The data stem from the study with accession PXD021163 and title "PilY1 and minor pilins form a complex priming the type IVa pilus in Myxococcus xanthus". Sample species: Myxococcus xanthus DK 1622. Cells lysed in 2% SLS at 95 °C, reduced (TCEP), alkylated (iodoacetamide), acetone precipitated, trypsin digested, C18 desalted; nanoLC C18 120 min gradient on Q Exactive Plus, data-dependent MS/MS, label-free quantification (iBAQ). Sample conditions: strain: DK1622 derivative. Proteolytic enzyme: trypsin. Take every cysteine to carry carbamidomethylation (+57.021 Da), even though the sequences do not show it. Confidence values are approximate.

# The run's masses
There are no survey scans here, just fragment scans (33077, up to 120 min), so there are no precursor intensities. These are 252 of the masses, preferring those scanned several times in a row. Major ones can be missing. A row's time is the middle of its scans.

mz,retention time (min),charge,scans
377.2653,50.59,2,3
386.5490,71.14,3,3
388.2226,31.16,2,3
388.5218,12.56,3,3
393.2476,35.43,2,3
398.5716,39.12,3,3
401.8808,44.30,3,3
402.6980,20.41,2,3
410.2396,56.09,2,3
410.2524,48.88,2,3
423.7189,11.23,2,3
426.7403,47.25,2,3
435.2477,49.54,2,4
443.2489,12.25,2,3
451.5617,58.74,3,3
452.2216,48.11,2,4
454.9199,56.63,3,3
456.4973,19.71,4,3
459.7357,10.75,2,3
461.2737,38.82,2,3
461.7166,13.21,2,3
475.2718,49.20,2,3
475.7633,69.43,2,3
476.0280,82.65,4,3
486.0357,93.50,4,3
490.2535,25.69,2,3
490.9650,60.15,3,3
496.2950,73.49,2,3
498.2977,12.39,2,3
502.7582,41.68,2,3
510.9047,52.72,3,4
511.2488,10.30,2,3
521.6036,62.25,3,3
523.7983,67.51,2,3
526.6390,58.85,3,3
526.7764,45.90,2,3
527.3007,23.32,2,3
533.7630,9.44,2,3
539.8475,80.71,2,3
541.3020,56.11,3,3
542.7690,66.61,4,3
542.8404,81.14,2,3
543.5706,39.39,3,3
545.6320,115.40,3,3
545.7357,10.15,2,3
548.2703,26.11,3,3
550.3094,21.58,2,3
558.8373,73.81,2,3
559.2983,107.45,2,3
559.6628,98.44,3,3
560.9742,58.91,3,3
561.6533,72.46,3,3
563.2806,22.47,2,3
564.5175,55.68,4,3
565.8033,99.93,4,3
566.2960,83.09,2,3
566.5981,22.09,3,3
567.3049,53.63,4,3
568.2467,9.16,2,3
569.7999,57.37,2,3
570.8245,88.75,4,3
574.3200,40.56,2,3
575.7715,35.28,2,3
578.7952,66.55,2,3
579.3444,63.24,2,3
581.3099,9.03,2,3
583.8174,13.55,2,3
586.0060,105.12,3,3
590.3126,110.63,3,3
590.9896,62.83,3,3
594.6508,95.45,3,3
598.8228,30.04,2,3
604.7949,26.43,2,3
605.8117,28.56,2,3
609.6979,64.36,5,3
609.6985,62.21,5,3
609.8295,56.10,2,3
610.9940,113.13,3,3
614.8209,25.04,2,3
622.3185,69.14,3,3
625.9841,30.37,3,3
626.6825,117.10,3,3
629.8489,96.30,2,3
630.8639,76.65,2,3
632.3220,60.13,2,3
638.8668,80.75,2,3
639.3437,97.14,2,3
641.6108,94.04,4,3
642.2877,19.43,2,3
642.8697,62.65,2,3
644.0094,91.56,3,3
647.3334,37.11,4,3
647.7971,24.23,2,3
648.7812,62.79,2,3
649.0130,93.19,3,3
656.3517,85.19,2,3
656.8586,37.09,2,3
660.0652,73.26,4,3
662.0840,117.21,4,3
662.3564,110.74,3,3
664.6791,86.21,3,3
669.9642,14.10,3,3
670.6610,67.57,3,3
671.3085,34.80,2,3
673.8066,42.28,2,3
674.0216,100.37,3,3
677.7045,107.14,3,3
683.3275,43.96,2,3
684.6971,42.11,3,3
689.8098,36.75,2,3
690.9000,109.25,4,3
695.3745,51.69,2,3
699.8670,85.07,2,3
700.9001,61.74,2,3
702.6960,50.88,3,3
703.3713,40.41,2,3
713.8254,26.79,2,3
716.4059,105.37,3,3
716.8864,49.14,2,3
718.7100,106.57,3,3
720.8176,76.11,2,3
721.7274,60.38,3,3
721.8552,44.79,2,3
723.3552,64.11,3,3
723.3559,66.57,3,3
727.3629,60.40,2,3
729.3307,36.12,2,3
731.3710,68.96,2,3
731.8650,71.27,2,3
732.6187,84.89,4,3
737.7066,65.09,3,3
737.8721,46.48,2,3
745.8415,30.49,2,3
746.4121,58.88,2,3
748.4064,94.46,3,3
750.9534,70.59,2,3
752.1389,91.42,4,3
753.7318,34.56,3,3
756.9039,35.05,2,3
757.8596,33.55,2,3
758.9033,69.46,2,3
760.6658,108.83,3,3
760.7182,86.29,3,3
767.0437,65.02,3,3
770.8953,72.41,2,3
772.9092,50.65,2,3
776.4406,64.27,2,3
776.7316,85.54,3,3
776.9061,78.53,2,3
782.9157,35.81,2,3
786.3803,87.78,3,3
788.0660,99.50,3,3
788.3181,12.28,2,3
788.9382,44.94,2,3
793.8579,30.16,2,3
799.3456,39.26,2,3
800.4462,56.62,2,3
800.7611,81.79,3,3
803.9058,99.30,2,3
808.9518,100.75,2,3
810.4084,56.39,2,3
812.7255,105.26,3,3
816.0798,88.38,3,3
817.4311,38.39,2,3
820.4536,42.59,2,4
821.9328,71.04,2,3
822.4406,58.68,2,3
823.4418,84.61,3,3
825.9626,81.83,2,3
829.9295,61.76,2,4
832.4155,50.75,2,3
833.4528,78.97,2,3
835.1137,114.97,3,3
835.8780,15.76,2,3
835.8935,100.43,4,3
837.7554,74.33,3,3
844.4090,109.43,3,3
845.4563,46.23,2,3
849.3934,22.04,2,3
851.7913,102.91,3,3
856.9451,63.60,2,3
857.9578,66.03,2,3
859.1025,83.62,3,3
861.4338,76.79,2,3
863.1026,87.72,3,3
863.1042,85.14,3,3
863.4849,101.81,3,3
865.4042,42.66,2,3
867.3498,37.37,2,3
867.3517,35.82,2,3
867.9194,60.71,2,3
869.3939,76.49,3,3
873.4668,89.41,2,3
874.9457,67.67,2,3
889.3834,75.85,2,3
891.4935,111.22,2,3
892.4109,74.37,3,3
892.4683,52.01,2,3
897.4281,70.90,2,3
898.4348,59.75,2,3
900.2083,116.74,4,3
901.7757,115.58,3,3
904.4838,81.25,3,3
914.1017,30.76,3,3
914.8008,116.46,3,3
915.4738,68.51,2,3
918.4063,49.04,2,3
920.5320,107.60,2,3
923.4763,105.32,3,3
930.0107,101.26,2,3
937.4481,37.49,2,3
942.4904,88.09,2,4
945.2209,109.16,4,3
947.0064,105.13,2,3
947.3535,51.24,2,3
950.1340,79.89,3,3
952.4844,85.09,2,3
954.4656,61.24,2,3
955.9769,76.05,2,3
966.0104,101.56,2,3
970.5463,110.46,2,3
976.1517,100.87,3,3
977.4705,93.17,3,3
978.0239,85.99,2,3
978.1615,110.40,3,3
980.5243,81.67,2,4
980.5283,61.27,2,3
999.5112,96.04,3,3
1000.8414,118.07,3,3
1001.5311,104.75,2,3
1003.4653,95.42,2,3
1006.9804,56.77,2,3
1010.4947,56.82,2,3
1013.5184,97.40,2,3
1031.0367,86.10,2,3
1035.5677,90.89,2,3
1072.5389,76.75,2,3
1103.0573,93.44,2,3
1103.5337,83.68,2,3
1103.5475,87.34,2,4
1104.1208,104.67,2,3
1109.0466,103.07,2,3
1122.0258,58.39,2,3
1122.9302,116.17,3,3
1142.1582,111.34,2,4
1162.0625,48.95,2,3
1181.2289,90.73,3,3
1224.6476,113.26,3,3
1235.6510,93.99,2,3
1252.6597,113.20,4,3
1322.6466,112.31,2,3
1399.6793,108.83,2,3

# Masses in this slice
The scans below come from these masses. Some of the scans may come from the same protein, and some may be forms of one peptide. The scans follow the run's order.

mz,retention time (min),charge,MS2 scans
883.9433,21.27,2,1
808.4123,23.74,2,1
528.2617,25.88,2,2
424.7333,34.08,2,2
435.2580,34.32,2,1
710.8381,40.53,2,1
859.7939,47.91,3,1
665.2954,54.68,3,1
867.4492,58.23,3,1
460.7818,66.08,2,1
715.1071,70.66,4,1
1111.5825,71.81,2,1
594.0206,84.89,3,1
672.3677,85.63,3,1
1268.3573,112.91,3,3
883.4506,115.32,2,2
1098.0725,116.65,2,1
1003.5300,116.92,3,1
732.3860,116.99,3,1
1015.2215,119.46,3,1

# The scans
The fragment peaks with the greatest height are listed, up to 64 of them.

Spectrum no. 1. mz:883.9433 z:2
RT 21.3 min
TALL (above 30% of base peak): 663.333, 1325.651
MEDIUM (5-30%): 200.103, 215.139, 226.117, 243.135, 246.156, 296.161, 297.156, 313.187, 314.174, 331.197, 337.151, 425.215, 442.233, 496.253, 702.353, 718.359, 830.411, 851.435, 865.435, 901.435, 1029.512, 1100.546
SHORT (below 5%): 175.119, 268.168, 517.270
Identified fragments:
- y1 +R, 175.119
- y2 +A, 246.156
- y5 +AAE, 517.270
- y7 +GQ, 702.353
- y8 +Q, 830.411
- y9 +A, 901.435
- y10 +Q, 1029.512
- y11 +A, 1100.546
- y13 +PQ, 1325.651
- y13++, 663.333
- b2 +EL, 243.135
- b3 +A, 314.174
- b4 +Q, 442.233
- y14-H2O++, 718.359
- b3-H2O, 296.161
- a2, 215.139
- AQ internal, 200.103
- QP internal, 226.117
- AQP internal, 297.156
- LAQ internal, 313.187
- AQPQ internal, 425.215
- PQAQA internal, 496.253
Proposed peptide: ELAQPQAQAQGQAAEAR
Reliability: near certain, 99%
Alternative assignments: -
Protein: Flagellar hook-length control protein-like C-terminal domain-containing protein (MXAN_2444, Q1D9K9)

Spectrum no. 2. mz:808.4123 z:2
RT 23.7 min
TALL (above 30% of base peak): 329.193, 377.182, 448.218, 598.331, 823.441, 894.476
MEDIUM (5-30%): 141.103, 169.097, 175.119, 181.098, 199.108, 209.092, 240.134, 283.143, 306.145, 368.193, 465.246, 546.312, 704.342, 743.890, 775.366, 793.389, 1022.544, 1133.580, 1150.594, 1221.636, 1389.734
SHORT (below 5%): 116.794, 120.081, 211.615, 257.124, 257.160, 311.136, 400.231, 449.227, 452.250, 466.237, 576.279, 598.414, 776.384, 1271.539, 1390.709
Identified fragments:
- y1 +R, 175.119
- y3 +PG, 329.193
- y4 +A, 400.231
- y6 +PT, 598.331
- y9 +PGA, 823.441
- y10 +A, 894.476
- y11 +Q, 1022.544
- y12 +Q, 1150.594
- y13 +A, 1221.636
- y15 +PA, 1389.734
- y16++ +P, 743.890
- b5, 466.237
- b8 +QQA, 793.389
- y12-NH3, 1133.580
- b2-H2O, 209.092
- b3-H2O, 306.145
- b4-H2O, 377.182
- b5-H2O, 448.218
- b6-H2O, 576.279
- b7-H2O, 704.342
- b8-H2O, 775.366
- a2, 199.108
- PA-CO internal, 141.103
- PA internal, 169.097
- PAA internal, 240.134
- QQ internal, 257.124
- PAAQ internal, 368.193
- PPAAQ internal, 465.246
Proposed peptide: EPPAAQQAPGAPTAPGR
Reliability: near certain, 99%
Alternative assignments: -
Protein: Uncharacterized protein (MXAN_3082, Q1D7T8)

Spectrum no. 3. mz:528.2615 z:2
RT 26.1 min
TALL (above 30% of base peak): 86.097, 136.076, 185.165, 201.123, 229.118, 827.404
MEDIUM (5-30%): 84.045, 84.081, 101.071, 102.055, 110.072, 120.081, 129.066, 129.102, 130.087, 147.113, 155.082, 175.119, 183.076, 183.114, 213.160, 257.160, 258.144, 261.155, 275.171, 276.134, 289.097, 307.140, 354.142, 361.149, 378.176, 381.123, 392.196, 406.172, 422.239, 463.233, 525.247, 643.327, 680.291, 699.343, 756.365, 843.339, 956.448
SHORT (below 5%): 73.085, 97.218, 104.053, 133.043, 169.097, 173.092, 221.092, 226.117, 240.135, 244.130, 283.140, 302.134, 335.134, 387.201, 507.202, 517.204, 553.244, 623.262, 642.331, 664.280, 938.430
Identified fragments:
- y1 +K, 147.113
- y2 +Q, 275.171
- y3 +F, 422.239
- y6 +GGY, 699.343
- y7 +G, 756.365
- y8 +A, 827.404
- y9 +E, 956.448
- b2 +VE, 229.118
- y1-H2O, 129.102
- y1-NH3, 130.087
- y2-H2O, 257.160
- y2-NH3, 258.144
- y9-H2O, 938.430
- a2, 201.123
- AG internal, 129.066
- GY internal, 221.092
- FQ internal, 276.134
- GGGY internal, 335.134
- imm(E-H2O), 84.045
- imm(K-NH3), 84.081
- imm(Q), 101.071
- imm(E), 102.055
- imm(F), 120.081
- imm(Y), 136.076
Proposed peptide: VEAGGGYFQK
Reliability: near certain, 99%
Alternative assignments: -
Protein: DUF1302 domain-containing protein (MXAN_2659, Q1D8Z5)

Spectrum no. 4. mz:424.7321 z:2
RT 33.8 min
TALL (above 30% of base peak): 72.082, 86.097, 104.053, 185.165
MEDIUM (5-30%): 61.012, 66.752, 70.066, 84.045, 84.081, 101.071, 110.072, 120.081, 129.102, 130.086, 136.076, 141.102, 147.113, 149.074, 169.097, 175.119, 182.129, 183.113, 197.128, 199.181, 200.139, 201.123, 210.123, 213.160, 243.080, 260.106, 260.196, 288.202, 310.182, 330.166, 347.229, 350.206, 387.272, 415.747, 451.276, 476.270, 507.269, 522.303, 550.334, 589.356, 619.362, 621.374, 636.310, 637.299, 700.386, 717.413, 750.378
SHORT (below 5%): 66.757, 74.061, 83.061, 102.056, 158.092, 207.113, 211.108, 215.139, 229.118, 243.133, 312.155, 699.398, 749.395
Identified fragments:
- y1 +K, 147.113
- y2 +L, 260.196
- y3 +S, 347.229
- y4 +E, 476.270
- y5 +L, 589.356
- y6 +Q, 717.413
- b2 +MQ, 260.106
- y1-H2O, 129.102
- y1-NH3, 130.086
- y6-H2O, 699.398
- y6-NH3, 700.386
- y6-H2O++, 350.206
- b2-NH3, 243.080
- LES-H2O internal, 312.155
- LES internal, 330.166
- imm(E-H2O), 84.045
- imm(K-NH3), 84.081
- imm(L/I), 86.097
- imm(Q), 101.071
- imm(E), 102.056
- imm(M), 104.053
Proposed peptide: MQLESLK
Reliability: toss-up, 50%
Alternative assignments: MQIESLK (toss-up, 50%)
Protein: Keratin, type I cytoskeletal 14 (KRT14, P02533, Homo sapiens) (or a close relative), a common contaminant

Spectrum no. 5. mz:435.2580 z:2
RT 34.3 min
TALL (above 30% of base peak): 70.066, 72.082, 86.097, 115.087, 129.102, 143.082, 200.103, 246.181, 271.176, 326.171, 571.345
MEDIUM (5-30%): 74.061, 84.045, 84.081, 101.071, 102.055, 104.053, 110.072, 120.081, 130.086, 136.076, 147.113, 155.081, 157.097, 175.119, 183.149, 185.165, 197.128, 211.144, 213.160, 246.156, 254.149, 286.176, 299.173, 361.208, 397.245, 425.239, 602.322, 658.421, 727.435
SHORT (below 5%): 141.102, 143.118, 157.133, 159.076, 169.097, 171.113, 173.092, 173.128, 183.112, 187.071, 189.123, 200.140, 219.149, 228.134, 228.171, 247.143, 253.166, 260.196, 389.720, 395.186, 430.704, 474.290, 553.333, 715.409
Identified fragments:
- y1 +K, 147.113
- y2 +V, 246.181
- y3 +D, 361.208
- y4 +I, 474.290
- y5 +P, 571.345
- y5++, 286.176
- y7 +GV, 727.435
- b2 +AA, 143.082
- b3 +G, 200.103
- b4 +V, 299.173
- y1-H2O, 129.102
- y1-NH3, 130.086
- y2-H2O, 228.171
- y5-H2O, 553.333
- a2, 115.087
- a4, 271.176
- GV internal, 157.097
- PI-CO internal, 183.149
- VP internal, 197.128
- PI internal, 211.144
- AGV internal, 228.134
- GVP internal, 254.149
- PID internal, 326.171
- VPID internal, 425.239
- imm(P), 70.066
- imm(V), 72.082
- imm(K-NH3), 84.081
- imm(L/I), 86.097
Proposed peptide: AAGVPIDVK
Reliability: near certain, 99%
Alternative assignments: -
Protein: Phospholipase/carboxylesterase family protein (MXAN_5251, Q1D1S0)

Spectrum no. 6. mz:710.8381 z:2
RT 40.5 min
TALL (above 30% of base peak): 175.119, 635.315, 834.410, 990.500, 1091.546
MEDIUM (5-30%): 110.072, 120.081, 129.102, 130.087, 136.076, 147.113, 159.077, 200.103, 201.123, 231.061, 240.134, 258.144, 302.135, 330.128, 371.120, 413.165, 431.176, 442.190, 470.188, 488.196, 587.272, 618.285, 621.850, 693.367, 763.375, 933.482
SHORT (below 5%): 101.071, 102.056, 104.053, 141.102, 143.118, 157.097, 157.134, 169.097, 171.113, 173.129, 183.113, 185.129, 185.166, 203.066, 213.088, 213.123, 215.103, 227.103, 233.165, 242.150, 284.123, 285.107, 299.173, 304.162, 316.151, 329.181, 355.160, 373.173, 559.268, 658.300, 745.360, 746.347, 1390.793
Identified fragments:
- y1 +R, 175.119
- y2 +E, 304.162
- y5 +PSF, 635.315
- y6 +Q, 763.375
- y7 +A, 834.410
- y8 +V, 933.482
- y9 +G, 990.500
- y10 +T, 1091.546
- b2 +DD, 231.061
- b3 +V, 330.128
- b4 +T, 431.176
- b5 +G, 488.196
- b6 +V, 587.272
- b7 +A, 658.300
- y5-NH3, 618.285
- y6-H2O, 745.360
- y6-NH3, 746.347
- b4-H2O, 413.165
- b5-H2O, 470.188
- a2, 203.066
- a3, 302.135
- a6, 559.268
- GV-CO internal, 129.102
- VA-CO internal, 143.118
- GV internal, 157.097
- TG internal, 159.077
- VA internal, 171.113
- VT-CO internal, 173.129
- VT-H2O internal, 183.113
- AQ internal, 200.103
- VT internal, 201.123
- DV internal, 215.103
- VTG-H2O internal, 240.134
- VTG internal, 258.144
- VAQ internal, 299.173
- DVT internal, 316.151
- TGVA internal, 329.181
- DVTG internal, 373.173
- imm(Q), 101.071
- imm(E), 102.056
- imm(F), 120.081
Proposed peptide: DDVTGVAQPSFER
Reliability: near certain, 99%
Alternative assignments: -
Protein: DUF1302 domain-containing protein (MXAN_2659, Q1D8Z5)

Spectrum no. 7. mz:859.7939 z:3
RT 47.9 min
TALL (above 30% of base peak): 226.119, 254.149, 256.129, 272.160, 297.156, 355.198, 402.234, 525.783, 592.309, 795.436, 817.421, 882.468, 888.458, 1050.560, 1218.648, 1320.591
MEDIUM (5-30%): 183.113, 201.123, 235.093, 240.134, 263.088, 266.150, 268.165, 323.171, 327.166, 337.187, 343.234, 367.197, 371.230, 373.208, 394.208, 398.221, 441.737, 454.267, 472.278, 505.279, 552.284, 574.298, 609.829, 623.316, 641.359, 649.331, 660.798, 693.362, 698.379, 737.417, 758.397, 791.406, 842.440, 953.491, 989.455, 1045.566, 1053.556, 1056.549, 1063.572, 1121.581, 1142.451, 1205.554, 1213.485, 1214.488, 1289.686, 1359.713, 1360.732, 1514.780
Identified fragments:
- y4, 402.234
- y7 +PAA, 641.359
- y8 +G, 698.379
- y9 +P, 795.436
- y9++, 398.221
- y10 +S, 882.468
- y10++, 441.737
- y11 +A, 953.491
- y12 +P, 1050.560
- y12++, 525.783
- y13 +A, 1121.581
- y14 +P, 1218.648
- y14++, 609.829
- y15 +A, 1289.686
- y17 +PQ, 1514.780
- y24++, 1053.556
- b2 +VT, 201.123
- b3 +A, 272.160
- b4 +V, 371.230
- b5 +T, 472.278
- b8 +PPA, 737.417
- b12, 1063.572
- b15 +PQA, 1359.713
- b2-H2O, 183.113
- b3-H2O, 254.149
- b5-H2O, 454.267
- b12-H2O, 1045.566
- a4, 343.234
- PQ internal, 226.119
- APA internal, 240.134
- ASP internal, 256.129
- PPA internal, 266.150
- PQA internal, 297.156
- PGPA internal, 323.171
- PAAS internal, 327.166
- PAPA internal, 337.187
- TPPA internal, 367.197
- TAVT internal, 373.208
- PQAP internal, 394.208
- PPAPAA internal, 505.279
Proposed peptide: VTAVTPPAPAASPQAPAPASPGPAAPSAK
Reliability: near certain, 99%
Alternative assignments: -
Protein: Uncharacterized protein (MXAN_3082, Q1D7T8)

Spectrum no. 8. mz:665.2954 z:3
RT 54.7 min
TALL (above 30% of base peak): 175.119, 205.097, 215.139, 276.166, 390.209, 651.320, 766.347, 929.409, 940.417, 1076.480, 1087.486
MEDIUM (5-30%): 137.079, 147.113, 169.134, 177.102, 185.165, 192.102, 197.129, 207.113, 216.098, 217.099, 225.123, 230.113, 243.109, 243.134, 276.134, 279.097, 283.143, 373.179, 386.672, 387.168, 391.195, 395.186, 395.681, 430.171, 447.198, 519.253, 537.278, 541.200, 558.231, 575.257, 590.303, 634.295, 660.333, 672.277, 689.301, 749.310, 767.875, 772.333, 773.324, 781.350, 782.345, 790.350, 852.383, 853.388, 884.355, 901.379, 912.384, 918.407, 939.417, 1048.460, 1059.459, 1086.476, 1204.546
Identified fragments:
- y1 +R, 175.119
- y2 +T, 276.166
- y3 +N, 390.209
- y4 +F, 537.278
- y5 +N, 651.320
- y6 +D, 766.347
- y7 +Y, 929.409
- y8 +F, 1076.480
- y9 +Q, 1204.546
- b2 +FG, 205.097
- b3 +A, 276.134
- b5 +GN, 447.198
- b6 +Q, 575.257
- b7 +N, 689.301
- b8 +T, 790.350
- b9 +Q, 918.407
- y3-NH3, 373.179
- y5-NH3, 634.295
- y7-NH3, 912.384
- y8-NH3, 1059.459
- b5-NH3, 430.171
- b6-NH3, 558.231
- b7-NH3, 672.277
- b8-H2O, 772.333
- b8-NH3, 773.324
- b9-NH3, 901.379
- a2, 177.102
- NT internal, 216.098
- TQ internal, 230.113
- NQ internal, 243.109
- YD internal, 279.097
Proposed peptide: FGAGNQNTQFYDNFNTR
Reliability: near certain, 99%
Alternative assignments: -
Protein: DUF1302 domain-containing protein (MXAN_2659, Q1D8Z5)

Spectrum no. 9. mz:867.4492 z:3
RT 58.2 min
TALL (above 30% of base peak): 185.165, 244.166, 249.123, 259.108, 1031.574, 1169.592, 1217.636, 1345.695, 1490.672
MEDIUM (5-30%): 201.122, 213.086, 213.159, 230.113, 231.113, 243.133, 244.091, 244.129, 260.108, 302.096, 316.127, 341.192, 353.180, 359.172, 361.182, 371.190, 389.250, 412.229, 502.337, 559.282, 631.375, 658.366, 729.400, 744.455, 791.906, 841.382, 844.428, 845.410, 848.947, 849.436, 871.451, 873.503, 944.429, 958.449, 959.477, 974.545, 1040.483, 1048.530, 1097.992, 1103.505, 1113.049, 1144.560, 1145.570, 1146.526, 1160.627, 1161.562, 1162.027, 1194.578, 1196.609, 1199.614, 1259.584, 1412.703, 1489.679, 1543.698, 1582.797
Identified fragments:
- y3 +EGR, 361.182
- y5 +PT, 559.282
- y8 +SAQ, 845.410
- y12, 1169.592
- y14 +DK, 1412.703
- y16 +AV, 1582.797
- y16++, 791.906
- y21++, 1048.530
- y22++ +E, 1113.049
- y23++ +Y, 1194.578
- b2 +VL, 213.159
- a2, 185.165
Proposed peptide: VLYEDADVIAVDKPAGVSAQPTEGR
Reliability: very likely, 90%
Alternative assignments: -
Protein: Pseudouridine synthase (MXAN_1421, Q1DCE5)

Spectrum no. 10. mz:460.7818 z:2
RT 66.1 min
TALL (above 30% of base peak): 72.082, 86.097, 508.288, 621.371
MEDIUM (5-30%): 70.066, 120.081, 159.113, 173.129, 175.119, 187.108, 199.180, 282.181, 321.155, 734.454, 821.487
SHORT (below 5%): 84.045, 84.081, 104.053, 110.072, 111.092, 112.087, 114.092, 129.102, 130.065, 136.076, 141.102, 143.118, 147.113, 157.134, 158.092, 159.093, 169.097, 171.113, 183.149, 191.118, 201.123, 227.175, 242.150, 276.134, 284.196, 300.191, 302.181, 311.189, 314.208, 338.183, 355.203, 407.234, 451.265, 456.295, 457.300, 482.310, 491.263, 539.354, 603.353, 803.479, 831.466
Identified fragments:
- y1 +R, 175.119
- y2 +Y, 338.183
- y3 +L, 451.265
- y4 +G, 508.288
- y5 +L, 621.371
- y5++, 311.189
- y6 +L, 734.454
- y7 +S, 821.487
- b2 +VS, 187.108
- b3 +L, 300.191
- y1-NH3, 158.092
- y2-NH3, 321.155
- y4-NH3, 491.263
- y7-H2O, 803.479
- b2-H2O, 169.097
- b3-H2O, 282.181
- a2, 159.113
- LG-CO internal, 143.118
- LG internal, 171.113
- SL-CO internal, 173.129
- LL-CO internal, 199.180
- SL internal, 201.123
- LL internal, 227.175
- LLG internal, 284.196
- SLL internal, 314.208
- imm(V), 72.082
- imm(L/I), 86.097
- imm(R-NH3), 112.087
- imm(Y), 136.076
Proposed peptide: VSLLGLYR
Reliability: near certain, 99%
Alternative assignments: -
Protein: DUF1302 domain-containing protein (MXAN_2659, Q1D8Z5)

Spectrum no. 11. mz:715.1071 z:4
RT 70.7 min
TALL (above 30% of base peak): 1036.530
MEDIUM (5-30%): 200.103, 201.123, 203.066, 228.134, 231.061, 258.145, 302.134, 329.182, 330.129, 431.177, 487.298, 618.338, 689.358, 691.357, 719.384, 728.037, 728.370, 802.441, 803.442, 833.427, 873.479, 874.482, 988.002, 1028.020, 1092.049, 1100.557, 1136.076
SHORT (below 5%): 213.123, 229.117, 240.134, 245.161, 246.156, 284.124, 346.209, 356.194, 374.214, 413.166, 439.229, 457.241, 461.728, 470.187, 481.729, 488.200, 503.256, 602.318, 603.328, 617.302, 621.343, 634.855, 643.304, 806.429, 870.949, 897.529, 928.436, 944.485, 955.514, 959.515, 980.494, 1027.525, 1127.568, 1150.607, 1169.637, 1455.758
Against scan 6, the neutral mass is about 1436.74 Da heavier. Recurring here: that scan's b2, b3, b4 and b5.
Identified fragments:
- y2 +AR, 246.156
- y3 +Q, 374.214
- y4 +L, 487.298
- y5 +M, 618.338
- y6 +T, 719.384
- y7 +N, 833.427
- y8 +F, 980.494
- y10 +LG, 1150.607
- y13 +PHA, 1455.758
- y14++ +R, 806.429
- y15++ +E, 870.949
- y16++ +F, 944.485
- y17++ +S, 988.002
- y18++ +P, 1036.530
- y18+++, 691.357
- y19++ +Q, 1100.557
- y20++ +A, 1136.076
- b2 +DD, 231.061
- b3 +V, 330.129
- b4 +T, 431.177
- b5 +G, 488.200
- y11-H2O++, 602.318
- y18-H2O++, 1027.525
- y18-NH3++, 1028.020
- y19-NH3++, 1092.049
- y20-NH3++, 1127.568
- b4-H2O, 413.166
- b5-H2O, 470.187
- a2, 203.066
- a3, 302.134
- AQ internal, 200.103
- VT internal, 201.123
- GVA internal, 228.134
- VTG-H2O internal, 240.134
- VTG internal, 258.145
- TGVA internal, 329.182
- GVAQ internal, 356.194
- PSFER internal, 617.302
Proposed peptide: DDVTGVAQPSFERPHALGFNTMLQAR
Reliability: near certain, 99%
Alternative assignments: -
Protein: DUF1302 domain-containing protein (MXAN_2659, Q1D8Z5)
Probably mixed in: KGQVLAALDASNVAISVEQAR, 3+, precursor 714.06. Ions: y4 503.256, y6 689.358, y7 802.441, y8 873.479

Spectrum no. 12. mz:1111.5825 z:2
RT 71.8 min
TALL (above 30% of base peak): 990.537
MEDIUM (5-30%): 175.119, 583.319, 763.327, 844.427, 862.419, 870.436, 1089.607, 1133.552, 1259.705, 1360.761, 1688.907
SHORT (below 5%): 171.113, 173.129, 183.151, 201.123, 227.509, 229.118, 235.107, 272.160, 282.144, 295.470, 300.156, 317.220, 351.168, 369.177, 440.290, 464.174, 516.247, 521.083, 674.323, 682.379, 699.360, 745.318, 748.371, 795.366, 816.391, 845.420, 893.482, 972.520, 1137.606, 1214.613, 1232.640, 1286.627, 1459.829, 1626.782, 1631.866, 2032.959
Identified fragments:
- y3 +GLK, 317.220
- y5 +HE, 583.319
- y6 +V, 682.379
- y8 +PN, 893.482
- y9 +P, 990.537
- y10 +V, 1089.607
- y12 +GL, 1259.705
- y13 +T, 1360.761
- y14 +V, 1459.829
- y16 +GD, 1631.866
- y17 +G, 1688.907
- b2 +EV, 229.118
- b3 +A, 300.156
- b8, 763.327
- b12, 1133.552
- y9-H2O, 972.520
- b3-H2O, 282.144
- b4-H2O, 369.177
- b5-H2O, 516.247
- b8-H2O, 745.318
- b13-H2O, 1214.613
- a2, 201.123
- a3, 272.160
- VA internal, 171.113
- SF internal, 235.107
- PPNVHE internal, 674.323
Proposed peptide: EVASFGGDVTGLVPPNVHEGLK
Reliability: very likely, 90%
Alternative assignments: -
Protein: Phosphopantetheine adenylyltransferase (coaD, Q1D6Z1)

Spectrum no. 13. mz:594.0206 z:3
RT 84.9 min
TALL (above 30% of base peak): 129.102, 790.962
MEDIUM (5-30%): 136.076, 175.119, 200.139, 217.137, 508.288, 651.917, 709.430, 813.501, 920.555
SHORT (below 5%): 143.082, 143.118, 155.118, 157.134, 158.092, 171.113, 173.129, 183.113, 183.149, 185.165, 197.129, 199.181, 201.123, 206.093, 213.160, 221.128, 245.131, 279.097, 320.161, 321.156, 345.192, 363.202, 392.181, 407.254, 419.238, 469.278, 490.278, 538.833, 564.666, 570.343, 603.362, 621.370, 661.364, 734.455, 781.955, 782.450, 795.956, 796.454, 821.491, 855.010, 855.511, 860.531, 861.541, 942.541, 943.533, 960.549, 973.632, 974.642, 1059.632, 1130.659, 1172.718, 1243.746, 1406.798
Relative to scan 10, this peptide measures about 859.49 Da heavier. The peaks in common include that scan's y1, y4, y5, y6 and y7.
Identified fragments:
- y1 +R, 175.119
- y4 +GLY, 508.288
- y5 +L, 621.370
- y6 +L, 734.455
- y7 +S, 821.491
- y8 +V, 920.555
- y9++ +R, 538.833
- y11++ +LL, 651.917
- y12++ +D, 709.430
- y13++ +Y, 790.962
- y14++ +K, 855.010
- y14+++, 570.343
- b2 +AK, 200.139
- b3 +Y, 363.202
- y1-NH3, 158.092
- y2-NH3, 321.156
- y4-H2O, 490.278
- y9-NH3, 1059.632
- y10-NH3, 1172.718
- y13-H2O++, 781.955
- y13-NH3++, 782.450
- b2-NH3, 183.113
- b3-H2O, 345.192
- b8-NH3, 942.541
- LG-CO internal, 143.118
- LG internal, 171.113
- SL-CO internal, 173.129
- SL internal, 201.123
- YD internal, 279.097
- YDL internal, 392.181
- imm(Y), 136.076
- y14++ isotope, 855.511
Proposed peptide: AKYDLLRVSLLGLYR
Reliability: near certain, 99%
Alternative assignments: -
Protein: DUF1302 domain-containing protein (MXAN_2659, Q1D8Z5)

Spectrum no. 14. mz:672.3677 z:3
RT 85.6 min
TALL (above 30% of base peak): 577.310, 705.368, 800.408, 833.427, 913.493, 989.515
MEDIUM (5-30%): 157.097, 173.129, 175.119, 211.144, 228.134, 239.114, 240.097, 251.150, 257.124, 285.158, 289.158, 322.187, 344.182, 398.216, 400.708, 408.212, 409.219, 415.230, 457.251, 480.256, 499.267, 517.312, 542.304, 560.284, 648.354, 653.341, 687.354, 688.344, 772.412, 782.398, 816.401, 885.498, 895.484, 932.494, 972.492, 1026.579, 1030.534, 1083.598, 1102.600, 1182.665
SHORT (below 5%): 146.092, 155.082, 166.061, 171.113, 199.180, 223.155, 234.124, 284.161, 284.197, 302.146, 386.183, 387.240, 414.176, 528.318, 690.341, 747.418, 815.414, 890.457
Identified fragments:
- y1 +R, 175.119
- y2 +F, 322.187
- y3 +S, 409.219
- y4 +A, 480.256
- y5 +P, 577.310
- y5++, 289.158
- y6 +Q, 705.368
- y7 +Q, 833.427
- y8 +V, 932.494
- y9 +G, 989.515
- y10 +I, 1102.600
- b2 +LH, 251.150
- b3 +F, 398.216
- b4 +T, 499.267
- b6 +PG, 653.341
- b7 +F, 800.408
- b7++, 400.708
- b8 +I, 913.493
- b8++, 457.251
- b9 +I, 1026.579
- b10 +G, 1083.598
- b10++, 542.304
- b11 +V, 1182.665
- y5-NH3, 560.284
- y6-H2O, 687.354
- y6-NH3, 688.344
- y6-H2O++, 344.182
- y7-H2O, 815.414
- y7-NH3, 816.401
- y7-H2O++, 408.212
- y9-NH3, 972.492
- b7-H2O, 782.398
- b8-H2O, 895.484
- a2, 223.155
- a7, 772.412
- a8, 885.498
- PG internal, 155.082
- GV internal, 157.097
- IG internal, 171.113
- VQ internal, 228.134
- QQ internal, 257.124
- IIG internal, 284.197
- GVQ internal, 285.158
- HFT internal, 386.183
- PGFII internal, 528.318
Proposed peptide: LHFTPGFIIGVQQPASFR
Reliability: toss-up, 50%
Alternative assignments: LHFTPGFILGVQQPASFR (toss-up, 50%)
Protein: DUF1302 domain-containing protein (MXAN_2659, Q1D8Z5)

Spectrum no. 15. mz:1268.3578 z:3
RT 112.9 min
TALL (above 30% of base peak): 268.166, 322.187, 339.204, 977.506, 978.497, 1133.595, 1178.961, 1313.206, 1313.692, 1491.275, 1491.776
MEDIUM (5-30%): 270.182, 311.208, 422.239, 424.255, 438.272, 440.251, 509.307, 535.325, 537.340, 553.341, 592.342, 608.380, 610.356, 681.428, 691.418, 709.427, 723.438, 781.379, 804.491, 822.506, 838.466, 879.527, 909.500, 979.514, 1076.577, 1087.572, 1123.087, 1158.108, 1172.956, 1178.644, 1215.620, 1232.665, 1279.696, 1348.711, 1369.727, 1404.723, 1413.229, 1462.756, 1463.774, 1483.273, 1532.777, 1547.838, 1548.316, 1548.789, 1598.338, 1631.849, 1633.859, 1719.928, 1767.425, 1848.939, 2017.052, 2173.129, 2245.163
Identified fragments:
- y2 +FR, 322.187
- y7, 781.379
- y9 +PV, 977.506
- y10 +V, 1076.577
- y11 +G, 1133.595
- y12 +V, 1232.665
- y13 +H, 1369.727
- y14 +Y, 1532.777
- y15 +V, 1631.849
- y19, 2017.052
- y21 +GV, 2173.129
- y23++ +AA, 1158.108
- y26++ +PVN, 1313.206
- y27++ +A, 1348.711
- y28++ +E, 1413.229
- y29++ +V, 1462.756
- y30++ +G, 1491.275
- y31++ +L, 1547.838
- y32++ +T, 1598.338
- y33++ +A, 1633.859
- y36++ +PGL, 1767.425
- b3 +GLV, 270.182
- b5 +PG, 424.255
- b6 +L, 537.340
- b7 +A, 608.380
- b8 +T, 709.427
- b9 +L, 822.506
- b10 +G, 879.527
- y12-NH3, 1215.620
- y28-NH3++, 1404.723
- b8-H2O, 691.418
- b9-H2O, 804.491
- a8, 681.428
- PGL internal, 268.166
- PGLA internal, 339.204
- PGLAT internal, 440.251
- y30++ isotope, 1491.776
Proposed peptide: GLVPGLATLGVEAPVNAAGVSGQIVYHVGVPVGTSVDFR
Reliability: near certain, 99%
Alternative assignments: -
Protein: DUF1302 domain-containing protein (MXAN_2659, Q1D8Z5)

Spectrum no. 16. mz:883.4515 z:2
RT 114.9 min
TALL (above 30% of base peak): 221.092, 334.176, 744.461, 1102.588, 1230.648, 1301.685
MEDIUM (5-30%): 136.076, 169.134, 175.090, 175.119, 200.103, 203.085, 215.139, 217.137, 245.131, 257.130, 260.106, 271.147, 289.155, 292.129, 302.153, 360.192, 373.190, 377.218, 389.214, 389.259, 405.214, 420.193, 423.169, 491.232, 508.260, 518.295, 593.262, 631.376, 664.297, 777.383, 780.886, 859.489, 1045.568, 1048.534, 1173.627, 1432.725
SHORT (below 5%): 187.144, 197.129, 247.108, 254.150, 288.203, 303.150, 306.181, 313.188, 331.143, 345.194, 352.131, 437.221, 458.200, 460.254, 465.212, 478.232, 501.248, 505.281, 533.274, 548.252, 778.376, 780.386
Identified fragments:
- y1 +R, 175.119
- y2 +L, 288.203
- y4 +ET, 518.295
- y5 +L, 631.376
- y6 +I, 744.461
- y7 +D, 859.489
- y8 +W, 1045.568
- y9 +G, 1102.588
- y10 +A, 1173.627
- y11 +G, 1230.648
- y12 +A, 1301.685
- y13 +M, 1432.725
- b2 +YG, 221.092
- b3 +L, 334.176
- b4 +M, 465.212
- a3, 306.181
- a4, 437.221
- MA-CO internal, 175.090
- TL-CO internal, 187.144
- TL-H2O internal, 197.129
- AGA internal, 200.103
- MA internal, 203.085
- TL internal, 215.139
- LM-CO internal, 217.137
- LM internal, 245.131
- MAG internal, 260.106
- GLM internal, 302.153
- MAGA internal, 331.143
- GLMA internal, 373.190
- imm(Y), 136.076
Proposed peptide: YGLMAGAGWDILETLR
Reliability: near certain, 99%
Alternative assignments: -
Protein: DUF1302 domain-containing protein (MXAN_2659, Q1D8Z5)

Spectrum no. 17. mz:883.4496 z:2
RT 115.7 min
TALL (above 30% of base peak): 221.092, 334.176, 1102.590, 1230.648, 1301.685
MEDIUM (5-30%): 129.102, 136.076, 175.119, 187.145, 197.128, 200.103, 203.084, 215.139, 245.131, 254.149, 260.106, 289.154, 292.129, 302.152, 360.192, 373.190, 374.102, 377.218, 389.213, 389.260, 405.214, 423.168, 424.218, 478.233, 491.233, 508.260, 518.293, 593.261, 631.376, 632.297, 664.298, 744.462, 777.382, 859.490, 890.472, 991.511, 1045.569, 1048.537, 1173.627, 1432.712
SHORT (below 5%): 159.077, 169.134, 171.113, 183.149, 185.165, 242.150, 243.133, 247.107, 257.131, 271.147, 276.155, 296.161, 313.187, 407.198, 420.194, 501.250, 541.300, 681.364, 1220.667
Same precursor as scan 16. The peaks in common include that scan's y5, y6, y7, y8, y9, y10, y11 and y12.
Identified fragments:
- y1 +R, 175.119
- y4 +ETL, 518.293
- y5 +L, 631.376
- y6 +I, 744.462
- y7 +D, 859.490
- y8 +W, 1045.569
- y9 +G, 1102.590
- y10 +A, 1173.627
- y11 +G, 1230.648
- y12 +A, 1301.685
- b2 +YG, 221.092
- b3 +L, 334.176
- b2-H2O, 203.084
- GL internal, 171.113
- TL-CO internal, 187.145
- TL-H2O internal, 197.128
- AGA internal, 200.103
- TL internal, 215.139
- LE internal, 243.133
- LM internal, 245.131
- MAG internal, 260.106
- GLM internal, 302.152
- GLMA internal, 373.190
- imm(Y), 136.076
Proposed peptide: YGLMAGAGWDILETLR
Reliability: near certain, 99%
Alternative assignments: -
Protein: DUF1302 domain-containing protein (MXAN_2659, Q1D8Z5)

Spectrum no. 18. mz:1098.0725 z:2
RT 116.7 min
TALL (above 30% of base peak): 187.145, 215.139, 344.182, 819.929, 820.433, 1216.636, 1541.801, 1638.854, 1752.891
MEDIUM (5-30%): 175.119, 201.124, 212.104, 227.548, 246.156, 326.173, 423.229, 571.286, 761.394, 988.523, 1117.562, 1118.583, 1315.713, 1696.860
Identified fragments:
- y1 +R, 175.119
- y2 +A, 246.156
- y6, 761.394
- y8 +NL, 988.523
- y9 +E, 1117.562
- y10 +V, 1216.636
- y11 +V, 1315.713
- y13 +PE, 1541.801
- y14 +P, 1638.854
- y14++, 819.929
- y16 +GG, 1752.891
- b2 +TL, 215.139
- b3 +E, 344.182
- b3-H2O, 326.173
- a2, 187.145
- GGP internal, 212.104
- y14++ isotope, 820.433
Proposed peptide: TLEVGGPPEVVENLCELLAR
Reliability: near certain, 99%
Alternative assignments: -
Protein: Uncharacterized protein (MXAN_4340, Q1D4B0)

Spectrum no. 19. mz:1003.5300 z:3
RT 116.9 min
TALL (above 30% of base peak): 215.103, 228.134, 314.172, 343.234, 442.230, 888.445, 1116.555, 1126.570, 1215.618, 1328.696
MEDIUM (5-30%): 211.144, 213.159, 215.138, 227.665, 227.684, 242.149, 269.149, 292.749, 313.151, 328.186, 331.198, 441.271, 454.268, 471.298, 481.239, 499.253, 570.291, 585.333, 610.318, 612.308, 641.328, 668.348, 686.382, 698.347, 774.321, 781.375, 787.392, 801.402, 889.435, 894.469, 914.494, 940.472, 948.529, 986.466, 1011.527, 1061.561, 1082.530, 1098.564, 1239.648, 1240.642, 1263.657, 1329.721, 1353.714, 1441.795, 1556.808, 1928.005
Identified fragments:
- y3 +PVK, 343.234
- y4 +Q, 471.298
- y5 +N, 585.333
- y6 +T, 686.382
- y7 +D, 801.402
- y8 +S, 888.445
- y10 +LD, 1116.555
- y11 +V, 1215.618
- y12 +I, 1328.696
- y13 +L, 1441.795
- y14 +D, 1556.808
- b2 +DV, 215.103
- b3 +V, 314.172
- b4 +Q, 442.230
- b6 +PA, 610.318
- b10, 940.472
- b11 +A, 1011.527
- b12 +A, 1082.530
- b15 +GTL, 1353.714
- y4-NH3, 454.268
- y10-H2O, 1098.564
- LV internal, 213.159
- TL internal, 215.138
- VQ internal, 228.134
- VAA internal, 242.149
- PAGS internal, 313.151
- LVD internal, 328.186
- LVDL internal, 441.271
- PAGSSV internal, 499.253
Proposed peptide: DVVQPAGSSVAAGTLVDLIVLDSDTNQPVK
Reliability: near certain, 99%
Alternative assignments: -
Protein: Lipoprotein (MXAN_6884, Q1CX74)

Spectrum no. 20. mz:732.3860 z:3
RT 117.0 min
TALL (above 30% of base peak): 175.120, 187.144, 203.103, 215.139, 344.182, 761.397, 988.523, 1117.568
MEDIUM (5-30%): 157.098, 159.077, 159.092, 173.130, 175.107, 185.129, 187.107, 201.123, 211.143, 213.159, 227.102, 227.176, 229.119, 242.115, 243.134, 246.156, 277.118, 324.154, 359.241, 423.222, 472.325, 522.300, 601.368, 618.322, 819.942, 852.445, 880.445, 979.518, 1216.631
The same neutral mass as scan 18, in a different charge state and at about the same time. The peaks in common include scan 18's b2, b3, y1, y2, y6, y8, y9 and y10.
Identified fragments:
- y1 +R, 175.120
- y2 +A, 246.156
- y3 +L, 359.241
- y4 +L, 472.325
- y5 +E, 601.368
- y6 +C, 761.397
- y8 +NL, 988.523
- y9 +E, 1117.568
- y10 +V, 1216.631
- b2 +TL, 215.139
- b3 +E, 344.182
- b9, 880.445
- b10 +V, 979.518
- a2, 187.144
- a9, 852.445
- VG internal, 157.098
- LA internal, 185.129
- EV-CO internal, 201.123
- PE internal, 227.102
- LL internal, 227.176
- EV internal, 229.119
- LE internal, 243.134
- PPE internal, 324.154
- PPEV internal, 423.222
Proposed peptide: TLEVGGPPEVVENLCELLAR
Reliability: near certain, 99%
Alternative assignments: -
Protein: Uncharacterized protein (MXAN_4340, Q1D4B0)

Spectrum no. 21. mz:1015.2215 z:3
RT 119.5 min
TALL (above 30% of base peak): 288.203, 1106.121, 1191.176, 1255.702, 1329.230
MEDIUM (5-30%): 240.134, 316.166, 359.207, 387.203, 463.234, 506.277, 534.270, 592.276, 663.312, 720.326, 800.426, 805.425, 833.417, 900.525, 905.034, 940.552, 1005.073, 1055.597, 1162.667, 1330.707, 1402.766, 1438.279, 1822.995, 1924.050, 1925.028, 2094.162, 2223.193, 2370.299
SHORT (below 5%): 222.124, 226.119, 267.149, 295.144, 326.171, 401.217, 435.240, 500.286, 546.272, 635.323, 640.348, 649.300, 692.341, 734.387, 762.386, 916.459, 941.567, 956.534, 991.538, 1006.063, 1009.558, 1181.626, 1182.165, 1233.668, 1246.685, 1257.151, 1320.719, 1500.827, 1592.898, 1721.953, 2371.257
Identified fragments:
- y2 +IR, 288.203
- y8, 800.426
- y9 +R, 956.534
- y17++, 905.034
- y18++ +A, 940.552
- y19++ +E, 1005.073
- y20++ +T, 1055.597
- y21++ +T, 1106.121
- y22++ +L, 1162.667
- y23++ +G, 1191.176
- y24++ +E, 1255.702
- y25++ +F, 1329.230
- y26++ +F, 1402.766
- y27++ +A, 1438.279
- y28+++ +P, 991.538
- b3 +APA, 240.134
- b4 +F, 387.203
- b5 +F, 534.270
- b6 +E, 663.312
- b8 +GL, 833.417
- y11-NH3, 1181.626
- y23-H2O++, 1182.165
- y24-H2O++, 1246.685
- y25-NH3++, 1320.719
- b3-H2O, 222.124
- b9-H2O, 916.459
- a4, 359.207
- a5, 506.277
- a6, 635.323
- a8, 805.425
- FF-CO internal, 267.149
- FF internal, 295.144
- PAF internal, 316.166
- PAFF internal, 463.234
- PAFFE internal, 592.276
- PAFFEG internal, 649.300
Proposed peptide: APAFFEGLTTEAALTLLVLERPSGGVDIR
Reliability: near certain, 99%
Alternative assignments: -
Protein: DUF1302 domain-containing protein (MXAN_2659, Q1D8Z5)

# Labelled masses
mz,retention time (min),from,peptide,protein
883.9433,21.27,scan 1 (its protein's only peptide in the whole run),ELAQPQAQAQGQAAEAR,Flagellar hook-length control protein-like C-terminal domain-containing protein (Q1D9K9) (rests on one peptide)
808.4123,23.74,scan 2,EPPAAQQAPGAPTAPGR,Uncharacterized protein (Q1D7T8)
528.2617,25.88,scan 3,VEAGGGYFQK,DUF1302 domain-containing protein (Q1D8Z5)
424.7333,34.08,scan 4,MQLESLK (I or L uncertain),"KRT14 of Homo sapiens (or a close relative), a contaminant"
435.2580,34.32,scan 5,AAGVPIDVK,Phospholipase/carboxylesterase family protein (Q1D1S0)
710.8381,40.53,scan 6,DDVTGVAQPSFER,DUF1302 domain-containing protein (Q1D8Z5)
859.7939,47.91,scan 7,VTAVTPPAPAASPQAPAPASPGPAAPSAK,Uncharacterized protein (Q1D7T8)
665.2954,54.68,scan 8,FGAGNQNTQFYDNFNTR,DUF1302 domain-containing protein (Q1D8Z5)
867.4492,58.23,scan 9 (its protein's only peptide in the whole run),VLYEDADVIAVDKPAGVSAQPTEGR,Pseudouridine synthase (Q1DCE5) (rests on one peptide)
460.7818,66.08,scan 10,VSLLGLYR,DUF1302 domain-containing protein (Q1D8Z5)
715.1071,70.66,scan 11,DDVTGVAQPSFERPHALGFNTMLQAR,DUF1302 domain-containing protein (Q1D8Z5)
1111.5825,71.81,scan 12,EVASFGGDVTGLVPPNVHEGLK,coaD
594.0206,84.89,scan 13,AKYDLLRVSLLGLYR,DUF1302 domain-containing protein (Q1D8Z5)
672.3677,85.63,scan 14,LHFTPGFIIGVQQPASFR (I or L uncertain),DUF1302 domain-containing protein (Q1D8Z5)
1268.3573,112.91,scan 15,GLVPGLATLGVEAPVNAAGVSGQIVYHVGVPVGTSVDFR,DUF1302 domain-containing protein (Q1D8Z5)
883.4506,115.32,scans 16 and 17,YGLMAGAGWDILETLR,DUF1302 domain-containing protein (Q1D8Z5)
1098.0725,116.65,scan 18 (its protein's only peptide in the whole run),TLEVGGPPEVVENLCELLAR,Uncharacterized protein (Q1D4B0) (rests on one peptide)
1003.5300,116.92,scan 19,DVVQPAGSSVAAGTLVDLIVLDSDTNQPVK,Lipoprotein (Q1CX74)
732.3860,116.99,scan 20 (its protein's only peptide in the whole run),TLEVGGPPEVVENLCELLAR,Uncharacterized protein (Q1D4B0) (rests on one peptide)
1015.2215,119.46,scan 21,APAFFEGLTTEAALTLLVLERPSGGVDIR,DUF1302 domain-containing protein (Q1D8Z5)

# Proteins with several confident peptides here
- Scans 2 and 7: 2 peptides of Uncharacterized protein (MXAN_3082, Q1D7T8). These scans cover residues 109-154 of its 272 residues.
- Scans 3, 6, 8, 10, 11, 13, 14, 15, 16, 17 and 21: 10 peptides of DUF1302 domain-containing protein (MXAN_2659, Q1D8Z5). These scans cover residues 54-70, 86-114, 207-271, 331-345, 386-403 and 485-510 of its 511 residues.